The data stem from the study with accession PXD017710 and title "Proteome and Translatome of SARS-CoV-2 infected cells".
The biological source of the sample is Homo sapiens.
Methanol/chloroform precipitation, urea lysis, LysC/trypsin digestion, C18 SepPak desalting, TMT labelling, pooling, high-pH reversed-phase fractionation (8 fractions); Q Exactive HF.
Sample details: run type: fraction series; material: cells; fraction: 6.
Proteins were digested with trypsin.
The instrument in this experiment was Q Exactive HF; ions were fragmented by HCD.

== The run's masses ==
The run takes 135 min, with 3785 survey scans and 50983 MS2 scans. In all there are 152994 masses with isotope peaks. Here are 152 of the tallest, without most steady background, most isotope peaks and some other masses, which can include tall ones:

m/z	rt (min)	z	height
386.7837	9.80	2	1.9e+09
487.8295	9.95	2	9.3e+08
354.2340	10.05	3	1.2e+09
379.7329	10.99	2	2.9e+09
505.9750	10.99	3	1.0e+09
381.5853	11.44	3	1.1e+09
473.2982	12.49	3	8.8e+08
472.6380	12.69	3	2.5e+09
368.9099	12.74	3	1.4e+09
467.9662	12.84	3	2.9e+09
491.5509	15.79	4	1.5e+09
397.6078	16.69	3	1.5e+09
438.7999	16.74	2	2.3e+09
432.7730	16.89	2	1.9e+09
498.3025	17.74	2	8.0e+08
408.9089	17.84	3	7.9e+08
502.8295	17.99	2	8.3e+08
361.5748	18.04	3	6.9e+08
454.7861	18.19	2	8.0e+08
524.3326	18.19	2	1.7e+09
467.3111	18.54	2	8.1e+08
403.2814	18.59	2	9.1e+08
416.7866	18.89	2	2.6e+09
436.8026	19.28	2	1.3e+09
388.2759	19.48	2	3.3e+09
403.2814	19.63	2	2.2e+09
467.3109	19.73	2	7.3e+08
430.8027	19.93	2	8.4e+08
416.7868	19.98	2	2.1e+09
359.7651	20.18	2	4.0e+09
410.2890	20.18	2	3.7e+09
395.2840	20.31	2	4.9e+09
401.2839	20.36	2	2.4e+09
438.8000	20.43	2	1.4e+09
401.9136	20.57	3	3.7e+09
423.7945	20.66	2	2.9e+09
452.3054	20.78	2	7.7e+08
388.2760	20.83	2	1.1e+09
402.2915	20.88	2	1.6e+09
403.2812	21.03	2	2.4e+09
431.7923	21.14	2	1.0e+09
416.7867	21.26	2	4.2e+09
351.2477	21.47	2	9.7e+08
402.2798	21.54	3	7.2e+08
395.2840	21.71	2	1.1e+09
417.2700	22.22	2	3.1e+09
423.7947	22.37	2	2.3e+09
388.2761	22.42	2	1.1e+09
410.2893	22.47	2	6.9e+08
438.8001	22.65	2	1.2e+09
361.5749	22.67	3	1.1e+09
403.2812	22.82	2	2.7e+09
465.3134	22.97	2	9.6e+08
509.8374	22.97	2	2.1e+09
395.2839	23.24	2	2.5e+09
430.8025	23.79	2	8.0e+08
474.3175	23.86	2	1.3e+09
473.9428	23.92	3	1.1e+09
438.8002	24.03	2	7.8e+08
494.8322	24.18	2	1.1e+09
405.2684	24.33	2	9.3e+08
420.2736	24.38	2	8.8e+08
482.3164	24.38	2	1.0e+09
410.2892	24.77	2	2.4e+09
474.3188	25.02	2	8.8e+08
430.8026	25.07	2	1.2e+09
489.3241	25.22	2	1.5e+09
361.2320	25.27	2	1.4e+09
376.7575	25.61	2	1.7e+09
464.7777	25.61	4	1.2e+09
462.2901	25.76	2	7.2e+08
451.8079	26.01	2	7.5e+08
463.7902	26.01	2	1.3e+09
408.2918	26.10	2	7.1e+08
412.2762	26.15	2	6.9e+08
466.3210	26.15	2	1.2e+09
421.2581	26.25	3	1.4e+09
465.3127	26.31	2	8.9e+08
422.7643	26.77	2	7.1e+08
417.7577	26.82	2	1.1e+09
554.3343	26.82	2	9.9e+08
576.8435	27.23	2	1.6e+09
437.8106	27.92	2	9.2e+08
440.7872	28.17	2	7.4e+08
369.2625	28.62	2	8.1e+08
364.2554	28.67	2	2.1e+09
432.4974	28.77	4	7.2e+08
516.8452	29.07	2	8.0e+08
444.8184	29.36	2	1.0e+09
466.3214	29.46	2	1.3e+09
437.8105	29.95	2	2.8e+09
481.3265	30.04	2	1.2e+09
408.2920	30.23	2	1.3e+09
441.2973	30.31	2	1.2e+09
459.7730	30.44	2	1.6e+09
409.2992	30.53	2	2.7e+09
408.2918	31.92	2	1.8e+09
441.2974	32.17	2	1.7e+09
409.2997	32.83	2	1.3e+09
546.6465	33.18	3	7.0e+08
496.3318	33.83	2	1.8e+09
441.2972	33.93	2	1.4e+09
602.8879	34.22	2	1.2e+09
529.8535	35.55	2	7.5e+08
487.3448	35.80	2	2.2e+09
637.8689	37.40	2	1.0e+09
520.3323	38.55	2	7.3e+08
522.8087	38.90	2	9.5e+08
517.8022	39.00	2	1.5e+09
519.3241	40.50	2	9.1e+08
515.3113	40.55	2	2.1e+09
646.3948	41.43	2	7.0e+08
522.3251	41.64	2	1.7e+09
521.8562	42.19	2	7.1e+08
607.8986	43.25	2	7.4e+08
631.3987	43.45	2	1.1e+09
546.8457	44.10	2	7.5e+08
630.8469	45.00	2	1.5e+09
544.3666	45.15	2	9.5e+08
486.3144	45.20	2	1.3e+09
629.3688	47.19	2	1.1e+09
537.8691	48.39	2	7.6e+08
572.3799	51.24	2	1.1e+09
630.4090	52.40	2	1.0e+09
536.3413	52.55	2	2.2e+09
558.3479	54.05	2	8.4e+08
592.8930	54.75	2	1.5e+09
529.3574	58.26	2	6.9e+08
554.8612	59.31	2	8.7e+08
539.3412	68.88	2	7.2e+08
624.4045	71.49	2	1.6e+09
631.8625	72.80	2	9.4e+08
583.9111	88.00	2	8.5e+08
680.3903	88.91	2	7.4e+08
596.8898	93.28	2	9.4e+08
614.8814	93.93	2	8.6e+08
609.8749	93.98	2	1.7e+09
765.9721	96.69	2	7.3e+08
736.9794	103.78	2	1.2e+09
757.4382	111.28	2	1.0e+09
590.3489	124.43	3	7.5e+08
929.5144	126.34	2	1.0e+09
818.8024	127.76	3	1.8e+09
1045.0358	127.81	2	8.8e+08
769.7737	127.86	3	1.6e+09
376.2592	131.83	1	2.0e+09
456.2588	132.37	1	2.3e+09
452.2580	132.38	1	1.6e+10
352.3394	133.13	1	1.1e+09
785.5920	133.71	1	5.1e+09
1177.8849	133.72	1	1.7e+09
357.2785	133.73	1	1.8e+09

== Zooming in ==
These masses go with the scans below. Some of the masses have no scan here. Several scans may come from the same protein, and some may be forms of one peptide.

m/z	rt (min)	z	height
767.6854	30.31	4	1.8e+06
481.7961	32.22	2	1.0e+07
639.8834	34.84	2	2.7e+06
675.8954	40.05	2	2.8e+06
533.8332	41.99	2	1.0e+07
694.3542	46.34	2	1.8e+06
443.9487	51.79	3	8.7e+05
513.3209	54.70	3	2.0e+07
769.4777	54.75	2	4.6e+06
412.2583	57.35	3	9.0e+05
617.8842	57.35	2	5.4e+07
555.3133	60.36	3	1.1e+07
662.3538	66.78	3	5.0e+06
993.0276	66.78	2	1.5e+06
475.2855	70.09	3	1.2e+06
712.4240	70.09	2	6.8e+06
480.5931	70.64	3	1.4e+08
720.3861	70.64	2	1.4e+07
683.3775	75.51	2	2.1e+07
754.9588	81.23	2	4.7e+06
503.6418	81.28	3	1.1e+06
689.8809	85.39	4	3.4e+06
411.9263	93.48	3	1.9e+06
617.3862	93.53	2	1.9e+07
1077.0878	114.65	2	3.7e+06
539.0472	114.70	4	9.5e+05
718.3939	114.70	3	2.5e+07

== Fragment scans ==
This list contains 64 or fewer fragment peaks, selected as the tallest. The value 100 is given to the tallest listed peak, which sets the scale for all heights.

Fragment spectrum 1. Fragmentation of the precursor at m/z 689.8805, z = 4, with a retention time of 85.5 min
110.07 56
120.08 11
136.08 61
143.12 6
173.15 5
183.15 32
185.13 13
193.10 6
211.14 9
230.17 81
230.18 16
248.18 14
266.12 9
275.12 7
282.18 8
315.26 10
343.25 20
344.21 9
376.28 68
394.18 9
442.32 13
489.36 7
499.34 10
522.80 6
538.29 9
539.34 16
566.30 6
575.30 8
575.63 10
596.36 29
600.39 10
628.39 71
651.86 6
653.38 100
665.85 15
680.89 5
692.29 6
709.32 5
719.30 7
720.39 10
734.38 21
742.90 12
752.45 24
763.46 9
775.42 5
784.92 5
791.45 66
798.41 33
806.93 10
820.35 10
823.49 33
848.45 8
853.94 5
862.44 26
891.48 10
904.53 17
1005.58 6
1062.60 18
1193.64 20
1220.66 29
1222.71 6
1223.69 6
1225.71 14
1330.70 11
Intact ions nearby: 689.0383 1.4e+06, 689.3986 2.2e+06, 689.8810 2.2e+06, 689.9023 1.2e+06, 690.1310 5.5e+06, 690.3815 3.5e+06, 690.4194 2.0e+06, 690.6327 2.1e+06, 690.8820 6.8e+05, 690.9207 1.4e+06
Candidates:
- [+229.1629]-IVGEYLTGMHHQQPIAVGGYK[+229.1629] (confident, 99%)
Matched peaks:
m/z 653.38: y4
m/z 230.17: intact tag
m/z 628.39: b4
m/z 376.28: y1
m/z 791.45: b5
m/z 136.08: Imm-Y
m/z 110.07: Imm-H
m/z 823.49: y6
m/z 798.41: b12^2
m/z 183.15: internal-PI-CO
m/z 596.36: y3
m/z 862.44: b13^2
m/z 752.45: y5
m/z 734.38: b11^2
m/z 1193.64: b9
m/z 343.25: b1
m/z 1062.60: b8
m/z 904.53: b6
m/z 539.34: y2
m/z 665.85: b10^2
m/z 442.32: b2
m/z 185.13: internal-IA
m/z 1330.70: b10
m/z 499.34: b3
m/z 575.63: b13^3 13C
m/z 600.39: a4
m/z 315.26: a1
m/z 763.46: a5
m/z 211.14: internal-PI
m/z 266.12: internal-HQ
m/z 394.18: internal-HQQ
m/z 575.30: b13^3
m/z 282.18: internal-PIA
m/z 275.12: internal-HH
m/z 1005.58: b7
m/z 853.94: b13-NH3^2

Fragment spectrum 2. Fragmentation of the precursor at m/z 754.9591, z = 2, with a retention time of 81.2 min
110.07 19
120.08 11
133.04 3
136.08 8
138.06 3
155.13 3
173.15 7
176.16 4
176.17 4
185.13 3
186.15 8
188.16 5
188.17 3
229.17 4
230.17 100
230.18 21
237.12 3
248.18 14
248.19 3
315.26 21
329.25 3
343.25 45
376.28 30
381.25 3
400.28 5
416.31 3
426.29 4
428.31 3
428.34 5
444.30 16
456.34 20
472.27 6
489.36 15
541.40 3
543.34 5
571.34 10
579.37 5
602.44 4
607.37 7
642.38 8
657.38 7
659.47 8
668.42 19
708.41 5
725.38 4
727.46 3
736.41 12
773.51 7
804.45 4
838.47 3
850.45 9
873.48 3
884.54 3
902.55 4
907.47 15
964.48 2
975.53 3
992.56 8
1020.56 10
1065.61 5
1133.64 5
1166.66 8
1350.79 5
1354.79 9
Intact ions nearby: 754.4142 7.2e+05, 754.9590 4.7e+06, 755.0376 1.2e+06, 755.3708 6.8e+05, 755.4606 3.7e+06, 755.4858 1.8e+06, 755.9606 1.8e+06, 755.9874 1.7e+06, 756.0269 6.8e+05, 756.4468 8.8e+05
Candidates:
- [+229.1629]-LTYENGLLK[+229.1629] (confident, 99%)
Matched peaks:
m/z 230.17: intact tag
m/z 343.25: b1
m/z 376.28: y1
m/z 315.26: a1
m/z 444.30: b2
m/z 907.47: b6
m/z 489.36: y2
m/z 736.41: b4
m/z 1020.56: b7
m/z 850.45: b5
m/z 659.47: y4
m/z 992.56: a7
m/z 1166.66: y8
m/z 136.08: Imm-Y
m/z 773.51: y5
m/z 607.37: b3
m/z 579.37: a3
m/z 1065.61: y7
m/z 708.41: a4
m/z 1133.64: b8
m/z 902.55: y6
m/z 426.29: b2-H2O
m/z 602.44: y3
m/z 416.31: a2
m/z 884.54: y6-H2O

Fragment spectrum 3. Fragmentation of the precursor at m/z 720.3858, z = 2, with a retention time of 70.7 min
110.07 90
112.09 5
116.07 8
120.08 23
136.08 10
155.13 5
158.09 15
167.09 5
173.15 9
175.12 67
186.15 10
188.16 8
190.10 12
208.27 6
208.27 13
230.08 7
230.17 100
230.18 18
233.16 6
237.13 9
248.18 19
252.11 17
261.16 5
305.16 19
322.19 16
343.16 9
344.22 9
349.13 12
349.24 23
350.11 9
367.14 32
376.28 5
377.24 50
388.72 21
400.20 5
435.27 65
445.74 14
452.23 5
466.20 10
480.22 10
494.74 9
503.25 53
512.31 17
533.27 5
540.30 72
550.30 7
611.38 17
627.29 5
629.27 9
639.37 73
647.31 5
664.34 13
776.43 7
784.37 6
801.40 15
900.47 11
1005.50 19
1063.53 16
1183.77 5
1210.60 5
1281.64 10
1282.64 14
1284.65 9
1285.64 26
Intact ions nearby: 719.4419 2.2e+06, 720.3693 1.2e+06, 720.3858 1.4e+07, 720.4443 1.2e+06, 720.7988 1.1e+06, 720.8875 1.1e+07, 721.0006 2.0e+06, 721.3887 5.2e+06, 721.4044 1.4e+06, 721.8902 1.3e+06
Candidates:
- [+229.1629]-FYVHNDIFR (confident, 99%)
Matched peaks:
m/z 230.17: intact tag
m/z 110.07: Imm-H
m/z 639.37: b3
m/z 540.30: b2
m/z 175.12: y1
m/z 435.27: y3
m/z 503.25: b6^2
m/z 377.24: b1
m/z 367.14: internal-HND
m/z 120.08: Imm-F
m/z 349.24: a1
m/z 388.72: b4^2
m/z 305.16: y2-NH3
m/z 1005.50: b6
m/z 252.11: internal-HN
m/z 611.38: a3
m/z 512.31: a2
m/z 1063.53: y8
m/z 322.19: y2
m/z 801.40: y6
m/z 158.09: y1-NH3
m/z 445.74: b5^2
m/z 664.34: y5
m/z 900.47: y7
m/z 466.20: internal-VHND
m/z 136.08: Imm-Y
m/z 480.22: internal-HNDI
m/z 343.16: internal-NDI
m/z 237.13: internal-VH
m/z 494.74: b6-NH3^2
m/z 550.30: y4
m/z 230.08: internal-ND
m/z 776.43: b4
m/z 233.16: internal-IF-CO
m/z 784.37: y6-NH3
m/z 533.27: y4-NH3
m/z 400.20: internal-YVH
m/z 112.09: Imm-R-NH3
m/z 261.16: internal-IF
m/z 647.31: y5-NH3

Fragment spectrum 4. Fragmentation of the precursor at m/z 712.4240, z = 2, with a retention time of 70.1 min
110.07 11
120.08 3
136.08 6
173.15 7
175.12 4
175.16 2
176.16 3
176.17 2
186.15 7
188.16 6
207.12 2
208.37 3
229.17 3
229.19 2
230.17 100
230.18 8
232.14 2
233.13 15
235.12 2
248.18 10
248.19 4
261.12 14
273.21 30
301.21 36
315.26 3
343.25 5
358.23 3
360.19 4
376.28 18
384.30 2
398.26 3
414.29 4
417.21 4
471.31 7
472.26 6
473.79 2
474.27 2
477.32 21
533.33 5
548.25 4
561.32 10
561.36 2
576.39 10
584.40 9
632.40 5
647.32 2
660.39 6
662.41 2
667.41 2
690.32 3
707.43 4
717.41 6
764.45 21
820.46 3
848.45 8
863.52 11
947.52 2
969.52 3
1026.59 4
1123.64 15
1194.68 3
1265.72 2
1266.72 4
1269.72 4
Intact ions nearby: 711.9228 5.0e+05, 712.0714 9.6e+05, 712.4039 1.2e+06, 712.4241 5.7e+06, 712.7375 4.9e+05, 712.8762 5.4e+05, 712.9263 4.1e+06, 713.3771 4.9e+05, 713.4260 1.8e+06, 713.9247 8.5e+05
Candidates:
- [+229.1629]-APYVGMVTK[+229.1629] (confident, 99%)
Matched peaks:
m/z 230.17: intact tag
m/z 301.21: b1
m/z 273.21: a1
m/z 764.45: y5
m/z 477.32: y2
m/z 376.28: y1
m/z 233.13: internal-PY-CO
m/z 1123.64: y8
m/z 261.12: internal-PY
m/z 863.52: y6
m/z 561.32: b3
m/z 576.39: y3
m/z 848.45: b6
m/z 717.41: b5
m/z 660.39: b4
m/z 136.08: Imm-Y
m/z 632.40: a4
m/z 533.33: a3
m/z 707.43: y4
m/z 548.25: internal-PYVGM
m/z 1026.59: y7
m/z 417.21: internal-PYVG
m/z 360.19: internal-PYV
m/z 398.26: b2
m/z 820.46: a6
m/z 947.52: b7
m/z 647.32: internal-PYVGMV

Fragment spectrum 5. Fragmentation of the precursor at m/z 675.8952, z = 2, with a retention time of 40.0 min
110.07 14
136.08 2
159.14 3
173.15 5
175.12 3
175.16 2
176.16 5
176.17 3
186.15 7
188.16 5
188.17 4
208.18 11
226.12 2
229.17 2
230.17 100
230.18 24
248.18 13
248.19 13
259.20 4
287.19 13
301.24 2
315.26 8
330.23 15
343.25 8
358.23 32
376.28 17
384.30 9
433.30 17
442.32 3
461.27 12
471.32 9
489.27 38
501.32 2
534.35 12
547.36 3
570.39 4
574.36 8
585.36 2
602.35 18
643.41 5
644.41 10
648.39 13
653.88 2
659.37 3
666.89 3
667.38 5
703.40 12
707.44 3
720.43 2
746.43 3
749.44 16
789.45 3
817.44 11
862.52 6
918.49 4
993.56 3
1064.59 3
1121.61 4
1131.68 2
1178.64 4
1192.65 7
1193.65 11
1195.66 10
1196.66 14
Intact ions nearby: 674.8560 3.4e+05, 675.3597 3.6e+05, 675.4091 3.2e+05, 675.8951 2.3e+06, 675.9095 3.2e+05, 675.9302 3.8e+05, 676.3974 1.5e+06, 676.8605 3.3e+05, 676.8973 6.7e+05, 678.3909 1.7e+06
Candidates:
- [+229.1629]-GAMLTNTGK[+229.1629] (confident, 99%)
Matched peaks:
m/z 230.17: intact tag
m/z 489.27: b3
m/z 358.23: b2
m/z 602.35: b4
m/z 433.30: y2
m/z 376.28: y1
m/z 749.44: y5
m/z 330.23: a2
m/z 648.39: y4
m/z 287.19: b1
m/z 703.40: b5
m/z 461.27: a3
m/z 534.35: y3
m/z 817.44: b6
m/z 574.36: a4
m/z 862.52: y6
m/z 667.38: prec-NH3^2
m/z 259.20: a1
m/z 918.49: b7
m/z 993.56: y7
m/z 1064.59: y8
m/z 789.45: a6
m/z 666.89: prec-H2O^2

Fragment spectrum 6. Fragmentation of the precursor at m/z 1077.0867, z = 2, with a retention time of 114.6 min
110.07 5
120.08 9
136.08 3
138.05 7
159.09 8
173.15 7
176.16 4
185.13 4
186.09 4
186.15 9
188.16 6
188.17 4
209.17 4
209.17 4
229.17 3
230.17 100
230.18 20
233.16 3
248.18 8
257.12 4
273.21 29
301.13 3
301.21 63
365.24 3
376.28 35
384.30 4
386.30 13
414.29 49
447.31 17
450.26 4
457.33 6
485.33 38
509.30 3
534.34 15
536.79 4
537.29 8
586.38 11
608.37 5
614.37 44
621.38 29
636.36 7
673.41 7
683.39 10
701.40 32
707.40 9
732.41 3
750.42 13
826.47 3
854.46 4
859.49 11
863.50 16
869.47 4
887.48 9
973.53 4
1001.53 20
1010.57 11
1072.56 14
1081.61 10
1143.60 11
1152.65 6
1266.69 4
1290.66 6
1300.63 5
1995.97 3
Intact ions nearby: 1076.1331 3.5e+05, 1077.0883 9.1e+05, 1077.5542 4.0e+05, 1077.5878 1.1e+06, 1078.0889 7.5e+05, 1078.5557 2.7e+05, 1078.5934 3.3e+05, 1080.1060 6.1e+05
Candidates:
- [+229.1629]-ALAESWNAAFLESSAK[+229.1629] (confident, 99%)
Matched peaks:
m/z 230.17: intact tag
m/z 301.21: b1
m/z 414.29: b2
m/z 614.37: b4
m/z 485.33: b3
m/z 376.28: y1
m/z 701.40: b5
m/z 621.38: y4
m/z 273.21: a1
m/z 1001.53: b7
m/z 447.31: y2
m/z 863.50: y6
m/z 534.34: y3
m/z 1072.56: b8
m/z 750.42: y5
m/z 386.30: a2
m/z 859.49: a6
m/z 586.38: a4
m/z 1143.60: b9
m/z 1010.57: y7
m/z 1081.61: y8
m/z 683.39: b5-H2O
m/z 120.08: Imm-F
m/z 887.48: b6
m/z 159.09: Imm-W
m/z 673.41: a5
m/z 457.33: a3
m/z 1290.66: b10
m/z 1152.65: y9
m/z 869.47: b6-H2O
m/z 257.12: internal-NAA
m/z 1266.69: y10
m/z 185.13: internal-LA
m/z 973.53: a7
m/z 186.09: internal-NA
m/z 301.13: internal-WN
m/z 732.41: y5-H2O

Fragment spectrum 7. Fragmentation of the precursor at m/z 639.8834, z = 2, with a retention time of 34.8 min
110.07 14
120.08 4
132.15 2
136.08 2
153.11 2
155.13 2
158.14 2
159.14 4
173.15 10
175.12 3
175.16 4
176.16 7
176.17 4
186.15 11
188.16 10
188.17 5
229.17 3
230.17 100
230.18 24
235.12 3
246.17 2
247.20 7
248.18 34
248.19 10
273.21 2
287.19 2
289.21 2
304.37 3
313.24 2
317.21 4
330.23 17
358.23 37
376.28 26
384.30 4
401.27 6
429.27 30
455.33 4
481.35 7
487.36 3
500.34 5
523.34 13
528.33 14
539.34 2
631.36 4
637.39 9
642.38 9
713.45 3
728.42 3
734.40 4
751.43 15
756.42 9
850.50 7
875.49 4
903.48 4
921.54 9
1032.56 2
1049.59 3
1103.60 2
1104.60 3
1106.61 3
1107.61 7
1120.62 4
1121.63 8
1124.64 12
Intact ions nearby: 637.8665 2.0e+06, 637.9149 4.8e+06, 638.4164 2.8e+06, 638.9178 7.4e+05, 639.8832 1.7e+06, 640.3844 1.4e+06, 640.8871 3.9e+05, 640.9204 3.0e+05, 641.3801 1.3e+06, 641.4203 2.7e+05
Candidates:
- [+229.1629]-QAVNNFK[+229.1629] (confident, 99%)
Matched peaks:
m/z 230.17: intact tag
m/z 358.23: b1
m/z 429.27: b2
m/z 376.28: y1
m/z 330.23: a1
m/z 751.43: y4
m/z 528.33: b3
m/z 523.34: y2
m/z 921.54: y6
m/z 756.42: b5
m/z 637.39: y3
m/z 642.38: b4
m/z 850.50: y5
m/z 401.27: a2
m/z 500.34: a3
m/z 875.49: a6
m/z 734.40: y4-NH3
m/z 903.48: b6
m/z 631.36: prec-NH3^2
m/z 120.08: Imm-F
m/z 728.42: a5

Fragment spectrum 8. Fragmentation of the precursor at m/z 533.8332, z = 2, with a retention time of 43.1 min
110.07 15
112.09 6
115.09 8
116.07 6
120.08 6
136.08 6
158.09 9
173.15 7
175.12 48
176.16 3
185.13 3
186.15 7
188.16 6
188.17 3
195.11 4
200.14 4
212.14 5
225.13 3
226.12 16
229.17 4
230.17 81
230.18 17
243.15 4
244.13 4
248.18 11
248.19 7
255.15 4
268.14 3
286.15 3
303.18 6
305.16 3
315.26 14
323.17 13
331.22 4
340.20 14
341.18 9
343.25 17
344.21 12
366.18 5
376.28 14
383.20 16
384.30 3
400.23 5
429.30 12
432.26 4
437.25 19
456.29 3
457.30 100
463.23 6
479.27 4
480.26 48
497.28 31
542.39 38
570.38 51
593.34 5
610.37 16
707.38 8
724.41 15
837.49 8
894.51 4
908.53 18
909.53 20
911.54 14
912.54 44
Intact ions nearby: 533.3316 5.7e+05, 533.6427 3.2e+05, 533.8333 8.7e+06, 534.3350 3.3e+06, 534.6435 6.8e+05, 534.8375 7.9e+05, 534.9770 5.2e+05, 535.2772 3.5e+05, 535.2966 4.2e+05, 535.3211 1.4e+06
Candidates:
- [+229.1629]-INIPPQR (confident, 99%)
Matched peaks:
m/z 457.30: b2
m/z 230.17: intact tag
m/z 570.38: b3
m/z 175.12: y1
m/z 480.26: y4-NH3
m/z 542.39: a3
m/z 497.28: y4
m/z 343.25: b1
m/z 226.12: internal-PQ
m/z 383.20: y3-NH3
m/z 610.37: y5
m/z 724.41: y6
m/z 315.26: a1
m/z 323.17: internal-PPQ
m/z 429.30: a2
m/z 158.09: y1-NH3
m/z 707.38: y6-NH3
m/z 303.18: y2
m/z 112.09: Imm-R-NH3
m/z 593.34: y5-NH3
m/z 400.23: y3
m/z 479.27: y4-H2O
m/z 195.11: internal-PP
m/z 286.15: y2-NH3

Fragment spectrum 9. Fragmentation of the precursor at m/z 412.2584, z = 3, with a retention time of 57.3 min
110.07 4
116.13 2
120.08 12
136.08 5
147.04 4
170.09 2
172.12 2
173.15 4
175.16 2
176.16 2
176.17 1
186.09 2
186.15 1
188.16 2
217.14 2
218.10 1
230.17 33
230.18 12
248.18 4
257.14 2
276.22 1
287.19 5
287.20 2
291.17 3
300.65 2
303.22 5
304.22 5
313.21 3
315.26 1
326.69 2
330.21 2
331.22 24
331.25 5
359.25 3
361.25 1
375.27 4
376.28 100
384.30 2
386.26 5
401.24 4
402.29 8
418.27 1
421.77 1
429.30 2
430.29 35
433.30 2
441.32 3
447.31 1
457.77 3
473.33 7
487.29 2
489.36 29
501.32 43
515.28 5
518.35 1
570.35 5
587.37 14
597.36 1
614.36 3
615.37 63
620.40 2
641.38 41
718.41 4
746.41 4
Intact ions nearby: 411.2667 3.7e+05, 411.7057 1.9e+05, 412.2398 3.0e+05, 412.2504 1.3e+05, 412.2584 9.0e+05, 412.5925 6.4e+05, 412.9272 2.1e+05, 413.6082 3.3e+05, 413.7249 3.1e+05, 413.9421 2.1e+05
Candidates:
- [+229.1629]-TVANMIK[+229.1629] (confident, 99%)
Matched peaks:
m/z 376.28: y1
m/z 615.37: b4
m/z 501.32: b3
m/z 430.29: b2
m/z 230.17: intact tag
m/z 489.36: y2
m/z 331.22: b1
m/z 587.37: a4
m/z 402.29: a2
m/z 473.33: a3
m/z 303.22: a1
m/z 746.41: b5
m/z 718.41: a5
m/z 359.25: y1-NH3
m/z 620.40: y3
m/z 186.09: internal-AN
m/z 597.36: b4-H2O

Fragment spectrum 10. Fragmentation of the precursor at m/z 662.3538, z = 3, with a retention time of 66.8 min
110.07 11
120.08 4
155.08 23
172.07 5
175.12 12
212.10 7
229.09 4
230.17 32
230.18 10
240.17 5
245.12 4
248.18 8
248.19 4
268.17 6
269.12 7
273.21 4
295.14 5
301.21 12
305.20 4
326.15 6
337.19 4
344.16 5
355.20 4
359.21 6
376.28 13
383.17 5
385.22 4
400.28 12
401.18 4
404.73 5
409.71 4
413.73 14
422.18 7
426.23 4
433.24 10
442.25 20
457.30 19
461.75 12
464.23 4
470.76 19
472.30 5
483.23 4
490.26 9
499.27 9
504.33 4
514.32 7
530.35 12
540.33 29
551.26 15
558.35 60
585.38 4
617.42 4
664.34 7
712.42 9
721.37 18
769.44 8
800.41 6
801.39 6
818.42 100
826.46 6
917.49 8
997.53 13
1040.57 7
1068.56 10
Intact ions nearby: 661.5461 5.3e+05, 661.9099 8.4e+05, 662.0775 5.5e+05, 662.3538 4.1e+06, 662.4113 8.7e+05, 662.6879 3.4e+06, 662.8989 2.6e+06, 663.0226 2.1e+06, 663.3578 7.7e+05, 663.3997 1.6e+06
Candidates:
- [+229.1629]-AVGTPGGGGGGAVPGISAMSR (confident, 99%)
Matched peaks:
m/z 818.42: y8
m/z 558.35: b4
m/z 230.17: intact tag
m/z 540.33: b4-H2O
m/z 155.08: internal-PG
m/z 457.30: b3
m/z 721.37: y7
m/z 551.26: y5
m/z 997.53: b11
m/z 400.28: b2
m/z 175.12: y1
m/z 530.35: a4
m/z 301.21: b1
m/z 1068.56: b12
m/z 712.42: b6
m/z 917.49: y9
m/z 769.44: b7
m/z 212.10: internal-PGG
m/z 1040.57: a12
m/z 664.34: y6
m/z 269.12: internal-PGGG
m/z 801.39: y8-NH3
m/z 800.41: y8-H2O
m/z 268.17: internal-AVP
m/z 826.46: b8
m/z 326.15: internal-PGGGG
m/z 383.17: internal-PGGGGG
m/z 172.07: internal-GGG
m/z 273.21: a1
m/z 426.23: internal-PGISA
m/z 464.23: y4
m/z 409.71: y8^2
m/z 355.20: internal-VGTP
m/z 245.12: y2-NH3
m/z 229.09: internal-GGGG

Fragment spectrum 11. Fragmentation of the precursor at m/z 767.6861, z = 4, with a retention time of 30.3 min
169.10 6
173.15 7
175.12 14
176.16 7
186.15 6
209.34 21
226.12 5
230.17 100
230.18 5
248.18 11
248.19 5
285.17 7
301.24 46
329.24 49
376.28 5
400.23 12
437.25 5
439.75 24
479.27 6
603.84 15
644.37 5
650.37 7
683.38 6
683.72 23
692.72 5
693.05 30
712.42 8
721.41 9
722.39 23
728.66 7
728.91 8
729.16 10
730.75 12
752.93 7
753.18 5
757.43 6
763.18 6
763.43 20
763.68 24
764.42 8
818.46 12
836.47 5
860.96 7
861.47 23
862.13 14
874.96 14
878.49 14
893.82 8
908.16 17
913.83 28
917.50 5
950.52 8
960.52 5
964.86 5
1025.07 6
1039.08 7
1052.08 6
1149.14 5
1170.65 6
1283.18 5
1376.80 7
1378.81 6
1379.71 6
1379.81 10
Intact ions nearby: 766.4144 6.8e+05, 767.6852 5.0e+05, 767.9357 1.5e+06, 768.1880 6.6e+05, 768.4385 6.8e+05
Candidates:
- [+229.1629]-VPASQPRPESK[+229.1629]PESQIPPQRPQR (fairly confident, 90%)
Matched peaks:
m/z 230.17: intact tag
m/z 329.24: b1
m/z 301.24: a1
m/z 693.05: b15^3
m/z 913.83: y22^3
m/z 763.68: prec-NH3^4 13C
m/z 439.75: y7^2
m/z 861.47: y7-NH3
m/z 763.43: prec-NH3^4
m/z 603.84: y10^2
m/z 175.12: y1
m/z 878.49: y7
m/z 730.75: b16^3
m/z 400.23: y3
m/z 764.42: y6-NH3
m/z 712.42: b5
m/z 1039.08: b15^2
m/z 650.37: b14^3
m/z 479.27: internal-QPRP
m/z 763.18: prec-H2O^4
m/z 169.10: internal-PA
m/z 1052.08: y16^2
m/z 226.12: internal-QP

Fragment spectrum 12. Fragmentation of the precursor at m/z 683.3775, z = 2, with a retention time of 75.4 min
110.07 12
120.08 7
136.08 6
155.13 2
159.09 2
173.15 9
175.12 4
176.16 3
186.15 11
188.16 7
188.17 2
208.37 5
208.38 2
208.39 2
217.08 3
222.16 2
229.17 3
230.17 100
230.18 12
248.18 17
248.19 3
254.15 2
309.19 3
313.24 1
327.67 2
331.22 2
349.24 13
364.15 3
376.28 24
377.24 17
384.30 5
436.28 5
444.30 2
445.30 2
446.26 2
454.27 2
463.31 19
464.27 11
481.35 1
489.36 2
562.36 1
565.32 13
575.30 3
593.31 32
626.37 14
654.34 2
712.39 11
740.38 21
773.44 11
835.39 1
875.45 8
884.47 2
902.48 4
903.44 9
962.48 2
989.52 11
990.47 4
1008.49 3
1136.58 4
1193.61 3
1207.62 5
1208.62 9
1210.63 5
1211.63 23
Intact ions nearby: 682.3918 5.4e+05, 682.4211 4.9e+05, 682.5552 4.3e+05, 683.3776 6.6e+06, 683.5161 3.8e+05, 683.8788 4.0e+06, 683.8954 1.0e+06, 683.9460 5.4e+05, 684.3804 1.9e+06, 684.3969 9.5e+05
Candidates:
- [+229.1629]-FSEFYSK[+229.1629] (confident, 99%)
Matched peaks:
m/z 230.17: intact tag
m/z 593.31: b3
m/z 376.28: y1
m/z 740.38: b4
m/z 463.31: y2
m/z 377.24: b1
m/z 626.37: y3
m/z 349.24: a1
m/z 565.32: a3
m/z 464.27: b2
m/z 989.52: y6
m/z 773.44: y4
m/z 712.39: a4
m/z 903.44: b5
m/z 875.45: a5
m/z 120.08: Imm-F
m/z 136.08: Imm-Y
m/z 436.28: a2
m/z 902.48: y5
m/z 990.47: b6
m/z 364.15: internal-SEF
m/z 217.08: internal-SE
m/z 575.30: b3-H2O
m/z 962.48: a6
m/z 445.30: y2-H2O
m/z 884.47: y5-H2O
m/z 446.26: b2-H2O

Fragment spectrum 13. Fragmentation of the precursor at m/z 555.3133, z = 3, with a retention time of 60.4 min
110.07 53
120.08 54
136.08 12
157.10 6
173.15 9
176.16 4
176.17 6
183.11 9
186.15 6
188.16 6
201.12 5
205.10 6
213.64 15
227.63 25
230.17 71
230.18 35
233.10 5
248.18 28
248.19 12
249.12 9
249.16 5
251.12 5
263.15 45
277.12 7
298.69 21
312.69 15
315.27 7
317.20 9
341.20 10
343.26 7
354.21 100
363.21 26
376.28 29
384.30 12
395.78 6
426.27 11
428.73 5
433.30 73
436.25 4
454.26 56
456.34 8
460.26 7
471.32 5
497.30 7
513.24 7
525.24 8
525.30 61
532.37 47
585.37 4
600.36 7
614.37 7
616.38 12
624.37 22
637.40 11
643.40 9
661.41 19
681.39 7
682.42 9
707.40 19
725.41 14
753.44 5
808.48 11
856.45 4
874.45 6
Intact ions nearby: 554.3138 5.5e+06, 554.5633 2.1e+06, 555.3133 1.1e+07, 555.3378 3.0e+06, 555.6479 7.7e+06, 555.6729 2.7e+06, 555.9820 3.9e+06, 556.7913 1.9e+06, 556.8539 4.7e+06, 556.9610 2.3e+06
Candidates:
- [+229.1629]-SHAVTMFEVGK[+229.1629] (confident, 99%)
Matched peaks:
m/z 354.21: b5-H2O^2
m/z 433.30: y2
m/z 230.17: intact tag
m/z 525.30: b3
m/z 454.26: b2
m/z 120.08: Imm-F
m/z 110.07: Imm-H
m/z 532.37: y3
m/z 263.15: b3^2
m/z 376.28: y1
m/z 363.21: b5^2
m/z 227.63: b2^2
m/z 624.37: b4
m/z 661.41: y4
m/z 707.40: b5-H2O
m/z 312.69: b4^2
m/z 725.41: b5
m/z 426.27: a2
m/z 808.48: y5
m/z 643.40: y4-H2O
m/z 183.11: internal-VT-H2O
m/z 317.20: b1
m/z 249.12: internal-FE-CO
m/z 277.12: internal-FE
m/z 497.30: a3
m/z 157.10: internal-VG
m/z 205.10: internal-TM-CO
m/z 428.73: b6^2
m/z 201.12: internal-VT
m/z 233.10: internal-TM
m/z 856.45: b6
m/z 436.25: b2-H2O

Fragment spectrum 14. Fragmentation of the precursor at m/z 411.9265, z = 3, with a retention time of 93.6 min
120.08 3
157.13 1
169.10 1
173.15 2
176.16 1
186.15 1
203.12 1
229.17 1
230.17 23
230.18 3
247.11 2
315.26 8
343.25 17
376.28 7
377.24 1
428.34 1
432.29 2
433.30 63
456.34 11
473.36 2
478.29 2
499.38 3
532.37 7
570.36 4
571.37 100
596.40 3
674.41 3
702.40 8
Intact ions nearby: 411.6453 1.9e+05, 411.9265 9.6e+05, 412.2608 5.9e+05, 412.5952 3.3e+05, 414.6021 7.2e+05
Candidates:
- [+229.1629]-LLDMVGK[+229.1629] (confident, 99%)
Matched peaks:
m/z 571.37: b3
m/z 433.30: y2
m/z 230.17: intact tag
m/z 343.25: b1
m/z 456.34: b2
m/z 702.40: b4
m/z 315.26: a1
m/z 376.28: y1
m/z 532.37: y3
m/z 674.41: a4
m/z 428.34: a2

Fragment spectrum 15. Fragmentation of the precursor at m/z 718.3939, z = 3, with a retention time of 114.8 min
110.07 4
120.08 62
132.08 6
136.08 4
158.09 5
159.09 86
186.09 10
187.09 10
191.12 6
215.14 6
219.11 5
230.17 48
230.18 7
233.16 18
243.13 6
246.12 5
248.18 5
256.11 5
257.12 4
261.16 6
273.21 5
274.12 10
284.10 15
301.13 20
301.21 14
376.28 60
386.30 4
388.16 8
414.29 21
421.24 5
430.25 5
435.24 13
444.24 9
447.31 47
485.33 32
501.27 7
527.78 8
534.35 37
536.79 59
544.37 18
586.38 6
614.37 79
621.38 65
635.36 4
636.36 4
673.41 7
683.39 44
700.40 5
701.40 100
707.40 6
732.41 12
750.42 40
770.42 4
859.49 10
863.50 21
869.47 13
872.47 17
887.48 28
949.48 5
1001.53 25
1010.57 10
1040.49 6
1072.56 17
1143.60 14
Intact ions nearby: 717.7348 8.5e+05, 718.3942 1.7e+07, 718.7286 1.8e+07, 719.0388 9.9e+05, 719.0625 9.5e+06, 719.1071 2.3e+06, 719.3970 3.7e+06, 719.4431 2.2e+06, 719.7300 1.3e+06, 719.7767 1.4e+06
Same neutral mass as scan 6, at another charge and at about the same time. The peaks in common include scan 6's b9, y1, y2, y3, y4, y5, y6 and y7.
Candidates:
- [+229.1629]-ALAESWNAAFLESSAK[+229.1629] (confident, 99%)
Matched peaks:
m/z 701.40: b5
m/z 159.09: Imm-W
m/z 614.37: b4
m/z 621.38: y4
m/z 120.08: Imm-F
m/z 376.28: y1
m/z 230.17: intact tag
m/z 447.31: y2
m/z 683.39: b5-H2O
m/z 750.42: y5
m/z 534.35: y3
m/z 485.33: b3
m/z 887.48: b6
m/z 1001.53: b7
m/z 414.29: b2
m/z 863.50: y6
m/z 301.13: internal-WN
m/z 233.16: internal-FL-CO
m/z 1072.56: b8
m/z 1143.60: b9
m/z 301.21: b1
m/z 869.47: b6-H2O
m/z 732.41: y5-H2O
m/z 1010.57: y7
m/z 186.09: internal-NA
m/z 274.12: internal-SW
m/z 859.49: a6
m/z 388.16: internal-SWN
m/z 673.41: a5
m/z 261.16: internal-FL
m/z 215.14: internal-LE-CO
m/z 191.12: internal-AF-CO
m/z 243.13: internal-LE
m/z 586.38: a4
m/z 219.11: internal-AF
m/z 158.09: internal-NA-CO
m/z 256.11: internal-SW-H2O
m/z 273.21: a1
m/z 246.12: internal-SW-CO
m/z 257.12: internal-NAA
m/z 386.30: a2

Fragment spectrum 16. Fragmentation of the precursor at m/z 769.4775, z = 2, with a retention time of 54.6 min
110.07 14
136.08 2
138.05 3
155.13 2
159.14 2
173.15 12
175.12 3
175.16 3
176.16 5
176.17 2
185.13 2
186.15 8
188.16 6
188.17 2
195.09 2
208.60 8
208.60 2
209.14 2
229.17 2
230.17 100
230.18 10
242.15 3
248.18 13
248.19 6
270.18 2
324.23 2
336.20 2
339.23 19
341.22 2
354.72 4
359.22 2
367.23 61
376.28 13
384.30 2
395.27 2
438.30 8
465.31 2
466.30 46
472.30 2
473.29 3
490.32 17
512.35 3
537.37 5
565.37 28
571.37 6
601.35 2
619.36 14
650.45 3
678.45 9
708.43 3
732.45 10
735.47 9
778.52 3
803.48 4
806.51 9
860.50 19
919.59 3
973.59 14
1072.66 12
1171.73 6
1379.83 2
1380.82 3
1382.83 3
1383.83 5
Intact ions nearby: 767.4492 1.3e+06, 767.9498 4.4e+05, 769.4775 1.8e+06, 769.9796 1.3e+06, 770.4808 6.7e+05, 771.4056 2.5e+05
Candidates:
- [+229.1629]-HVVLGAIENK[+229.1629] (confident, 99%)
Matched peaks:
m/z 230.17: intact tag
m/z 367.23: b1
m/z 466.30: b2
m/z 565.37: b3
m/z 860.50: y6
m/z 339.23: a1
m/z 490.32: y2
m/z 110.07: Imm-H
m/z 973.59: y7
m/z 619.36: y3
m/z 376.28: y1
m/z 1072.66: y8
m/z 732.45: y4
m/z 806.51: b6
m/z 678.45: b4
m/z 735.47: b5
m/z 438.30: a2
m/z 1171.73: y9
m/z 537.37: a3
m/z 803.48: y5
m/z 919.59: b7
m/z 778.52: a6
m/z 473.29: y2-NH3
m/z 242.15: internal-LGA
m/z 650.45: a4
m/z 341.22: internal-VLGA
m/z 185.13: internal-AI
m/z 601.35: y3-H2O
m/z 270.18: internal-VLG

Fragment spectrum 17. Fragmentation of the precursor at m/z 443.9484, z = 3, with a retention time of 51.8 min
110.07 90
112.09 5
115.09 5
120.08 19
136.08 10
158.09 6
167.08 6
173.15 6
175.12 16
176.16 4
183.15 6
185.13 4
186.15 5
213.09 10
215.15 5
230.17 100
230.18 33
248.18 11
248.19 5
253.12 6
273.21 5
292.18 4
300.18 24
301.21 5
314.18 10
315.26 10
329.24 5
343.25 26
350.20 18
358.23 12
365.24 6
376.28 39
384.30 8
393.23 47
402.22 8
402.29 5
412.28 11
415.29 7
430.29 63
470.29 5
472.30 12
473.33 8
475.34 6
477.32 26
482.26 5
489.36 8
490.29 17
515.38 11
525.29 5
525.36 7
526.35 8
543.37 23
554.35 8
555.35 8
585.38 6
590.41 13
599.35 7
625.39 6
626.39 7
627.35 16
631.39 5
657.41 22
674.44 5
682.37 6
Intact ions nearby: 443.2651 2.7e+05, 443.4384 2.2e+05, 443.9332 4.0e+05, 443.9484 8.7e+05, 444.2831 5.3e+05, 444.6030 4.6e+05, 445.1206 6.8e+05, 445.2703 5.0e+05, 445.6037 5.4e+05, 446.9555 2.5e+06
Candidates:
- [+229.1629]-YPHLITK[+229.1629] (fairly confident, 95%)
Matched peaks:
m/z 230.17: intact tag
m/z 110.07: Imm-H
m/z 393.23: b1
m/z 376.28: y1
m/z 477.32: y2
m/z 490.29: b2
m/z 627.35: b3
m/z 590.41: y3
m/z 314.18: b3^2
m/z 136.08: Imm-Y
m/z 599.35: a3
m/z 365.24: a1

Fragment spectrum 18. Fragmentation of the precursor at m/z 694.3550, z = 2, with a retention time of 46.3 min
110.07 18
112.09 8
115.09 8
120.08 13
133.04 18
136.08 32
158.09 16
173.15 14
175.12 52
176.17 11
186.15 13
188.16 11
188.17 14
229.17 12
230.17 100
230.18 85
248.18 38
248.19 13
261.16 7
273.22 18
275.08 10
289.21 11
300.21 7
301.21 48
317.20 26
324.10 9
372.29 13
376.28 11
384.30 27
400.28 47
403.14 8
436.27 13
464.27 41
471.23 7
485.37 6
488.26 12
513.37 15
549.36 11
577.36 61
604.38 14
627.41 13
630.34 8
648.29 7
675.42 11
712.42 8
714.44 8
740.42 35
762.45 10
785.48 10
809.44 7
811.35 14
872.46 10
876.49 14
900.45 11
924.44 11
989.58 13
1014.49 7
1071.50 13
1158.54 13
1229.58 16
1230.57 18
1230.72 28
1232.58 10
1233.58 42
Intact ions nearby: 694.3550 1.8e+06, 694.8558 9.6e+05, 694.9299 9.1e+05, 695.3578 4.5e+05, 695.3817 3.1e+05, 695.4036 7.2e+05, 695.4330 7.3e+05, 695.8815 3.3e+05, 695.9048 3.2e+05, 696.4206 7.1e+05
Candidates:
- [+229.1629]-SFLYC[+57.0215]NQAR (confident, 99%)
Matched peaks:
m/z 230.17: intact tag
m/z 577.36: b3
m/z 175.12: y1
m/z 464.27: b2
m/z 740.42: b4
m/z 136.08: Imm-Y
m/z 317.20: b1
m/z 133.04: Imm-C(cam)
m/z 158.09: y1-NH3
m/z 811.35: y6
m/z 436.27: a2
m/z 120.08: Imm-F
m/z 1071.50: y8
m/z 488.26: y4
m/z 924.44: y7
m/z 900.45: b5
m/z 549.36: a3
m/z 289.21: a1
m/z 872.46: a5
m/z 712.42: a4
m/z 112.09: Imm-R-NH3
m/z 403.14: internal-C[+57.0215]NQ
m/z 648.29: y5
m/z 1014.49: b6
m/z 471.23: y4-NH3

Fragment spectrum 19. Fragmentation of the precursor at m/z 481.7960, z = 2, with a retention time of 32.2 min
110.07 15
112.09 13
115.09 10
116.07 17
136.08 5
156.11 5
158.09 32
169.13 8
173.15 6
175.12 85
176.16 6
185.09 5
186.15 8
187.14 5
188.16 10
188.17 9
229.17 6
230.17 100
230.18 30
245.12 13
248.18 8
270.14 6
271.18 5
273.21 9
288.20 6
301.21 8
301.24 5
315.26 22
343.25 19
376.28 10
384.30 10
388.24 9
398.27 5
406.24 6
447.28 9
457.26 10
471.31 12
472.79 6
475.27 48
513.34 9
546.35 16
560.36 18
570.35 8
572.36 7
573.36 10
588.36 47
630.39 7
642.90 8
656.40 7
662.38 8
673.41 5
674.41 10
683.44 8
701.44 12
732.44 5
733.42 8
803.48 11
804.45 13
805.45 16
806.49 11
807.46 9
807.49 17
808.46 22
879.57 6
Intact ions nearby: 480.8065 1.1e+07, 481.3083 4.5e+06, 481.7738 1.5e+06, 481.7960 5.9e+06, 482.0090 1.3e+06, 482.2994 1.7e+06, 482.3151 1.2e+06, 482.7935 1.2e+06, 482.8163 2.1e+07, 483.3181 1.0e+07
Candidates:
- [+229.1629]-ASSLLSR (fairly confident, 95%)
Matched peaks:
m/z 230.17: intact tag
m/z 175.12: y1
m/z 475.27: b3
m/z 588.36: b4
m/z 158.09: y1-NH3
m/z 560.36: a4
m/z 112.09: Imm-R-NH3
m/z 245.12: y2-NH3
m/z 701.44: b5
m/z 457.26: b3-H2O
m/z 273.21: a1
m/z 447.28: a3
m/z 388.24: b2
m/z 301.21: b1
m/z 570.35: b4-H2O
m/z 662.38: y6
m/z 472.79: prec-H2O^2

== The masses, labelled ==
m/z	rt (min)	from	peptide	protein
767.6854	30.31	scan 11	[+229.1629]-VPASQPRPESK[+229.1629]PESQIPPQRPQR	G3BP1
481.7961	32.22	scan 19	[+229.1629]-ASSLLSR	PRRC2A
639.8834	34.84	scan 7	[+229.1629]-QAVNNFK[+229.1629]	RBBP6
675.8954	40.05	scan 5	[+229.1629]-GAMLTNTGK[+229.1629]	RBBP6
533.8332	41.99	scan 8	[+229.1629]-INIPPQR	G3BP1
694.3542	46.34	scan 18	[+229.1629]-SFLYC[+57.0215]NQAR	RAI1
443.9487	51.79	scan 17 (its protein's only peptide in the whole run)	[+229.1629]-YPHLITK[+229.1629]	RAD54L2 (rests on one peptide)
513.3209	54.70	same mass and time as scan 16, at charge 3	[+229.1629]-HVVLGAIENK[+229.1629]	NAA10
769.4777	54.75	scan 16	[+229.1629]-HVVLGAIENK[+229.1629]	NAA10
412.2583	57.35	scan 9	[+229.1629]-TVANMIK[+229.1629]	SKP1
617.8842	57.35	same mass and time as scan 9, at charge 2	[+229.1629]-TVANMIK[+229.1629]	SKP1
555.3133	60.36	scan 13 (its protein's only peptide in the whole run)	[+229.1629]-SHAVTMFEVGK[+229.1629]	FAM91A1 (rests on one peptide)
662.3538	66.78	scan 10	[+229.1629]-AVGTPGGGGGGAVPGISAMSR	PRRC2A
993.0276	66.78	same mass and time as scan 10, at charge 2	[+229.1629]-AVGTPGGGGGGAVPGISAMSR	PRRC2A
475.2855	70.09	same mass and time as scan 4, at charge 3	[+229.1629]-APYVGMVTK[+229.1629]	CNOT2
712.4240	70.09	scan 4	[+229.1629]-APYVGMVTK[+229.1629]	CNOT2
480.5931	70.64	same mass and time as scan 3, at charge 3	[+229.1629]-FYVHNDIFR	G3BP1
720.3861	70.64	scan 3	[+229.1629]-FYVHNDIFR	G3BP1
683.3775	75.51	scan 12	[+229.1629]-FSEFYSK[+229.1629]	UBLCP1
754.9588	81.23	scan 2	[+229.1629]-LTYENGLLK[+229.1629]	IGF2R
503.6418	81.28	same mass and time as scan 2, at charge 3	[+229.1629]-LTYENGLLK[+229.1629]	IGF2R
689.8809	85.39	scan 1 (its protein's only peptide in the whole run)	[+229.1629]-IVGEYLTGMHHQQPIAVGGYK[+229.1629]	PDP1 (rests on one peptide)
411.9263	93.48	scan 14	[+229.1629]-LLDMVGK[+229.1629]	RHEB
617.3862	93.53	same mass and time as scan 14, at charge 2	[+229.1629]-LLDMVGK[+229.1629]	RHEB
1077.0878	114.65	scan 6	[+229.1629]-ALAESWNAAFLESSAK[+229.1629]	RHEB
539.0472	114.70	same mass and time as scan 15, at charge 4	[+229.1629]-ALAESWNAAFLESSAK[+229.1629]	RHEB
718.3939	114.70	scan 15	[+229.1629]-ALAESWNAAFLESSAK[+229.1629]	RHEB

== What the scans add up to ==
- Scans 3, 8 and 11: 3 peptides of Ras GTPase-activating protein-binding protein 1 (G3BP1, Q13283). These scans cover residues 124-132, 277-299 and 308-314 of its 466 residues.
- Scans 5 and 7: 2 peptides of E3 ubiquitin-protein ligase RBBP6 (RBBP6, Q7Z6E9). These scans cover residues 209-217 and 317-323 of its 1792 residues.
- Scans 6, 14 and 15: 2 peptides of GTP-binding protein Rheb (RHEB, Q15382). These scans cover residues 103-109 and 136-151 of its 184 residues.
- Scans 10 and 19: 2 peptides of Protein PRRC2A (PRRC2A, P48634). These scans cover residues 158-164 and 1350-1370 of its 2157 residues.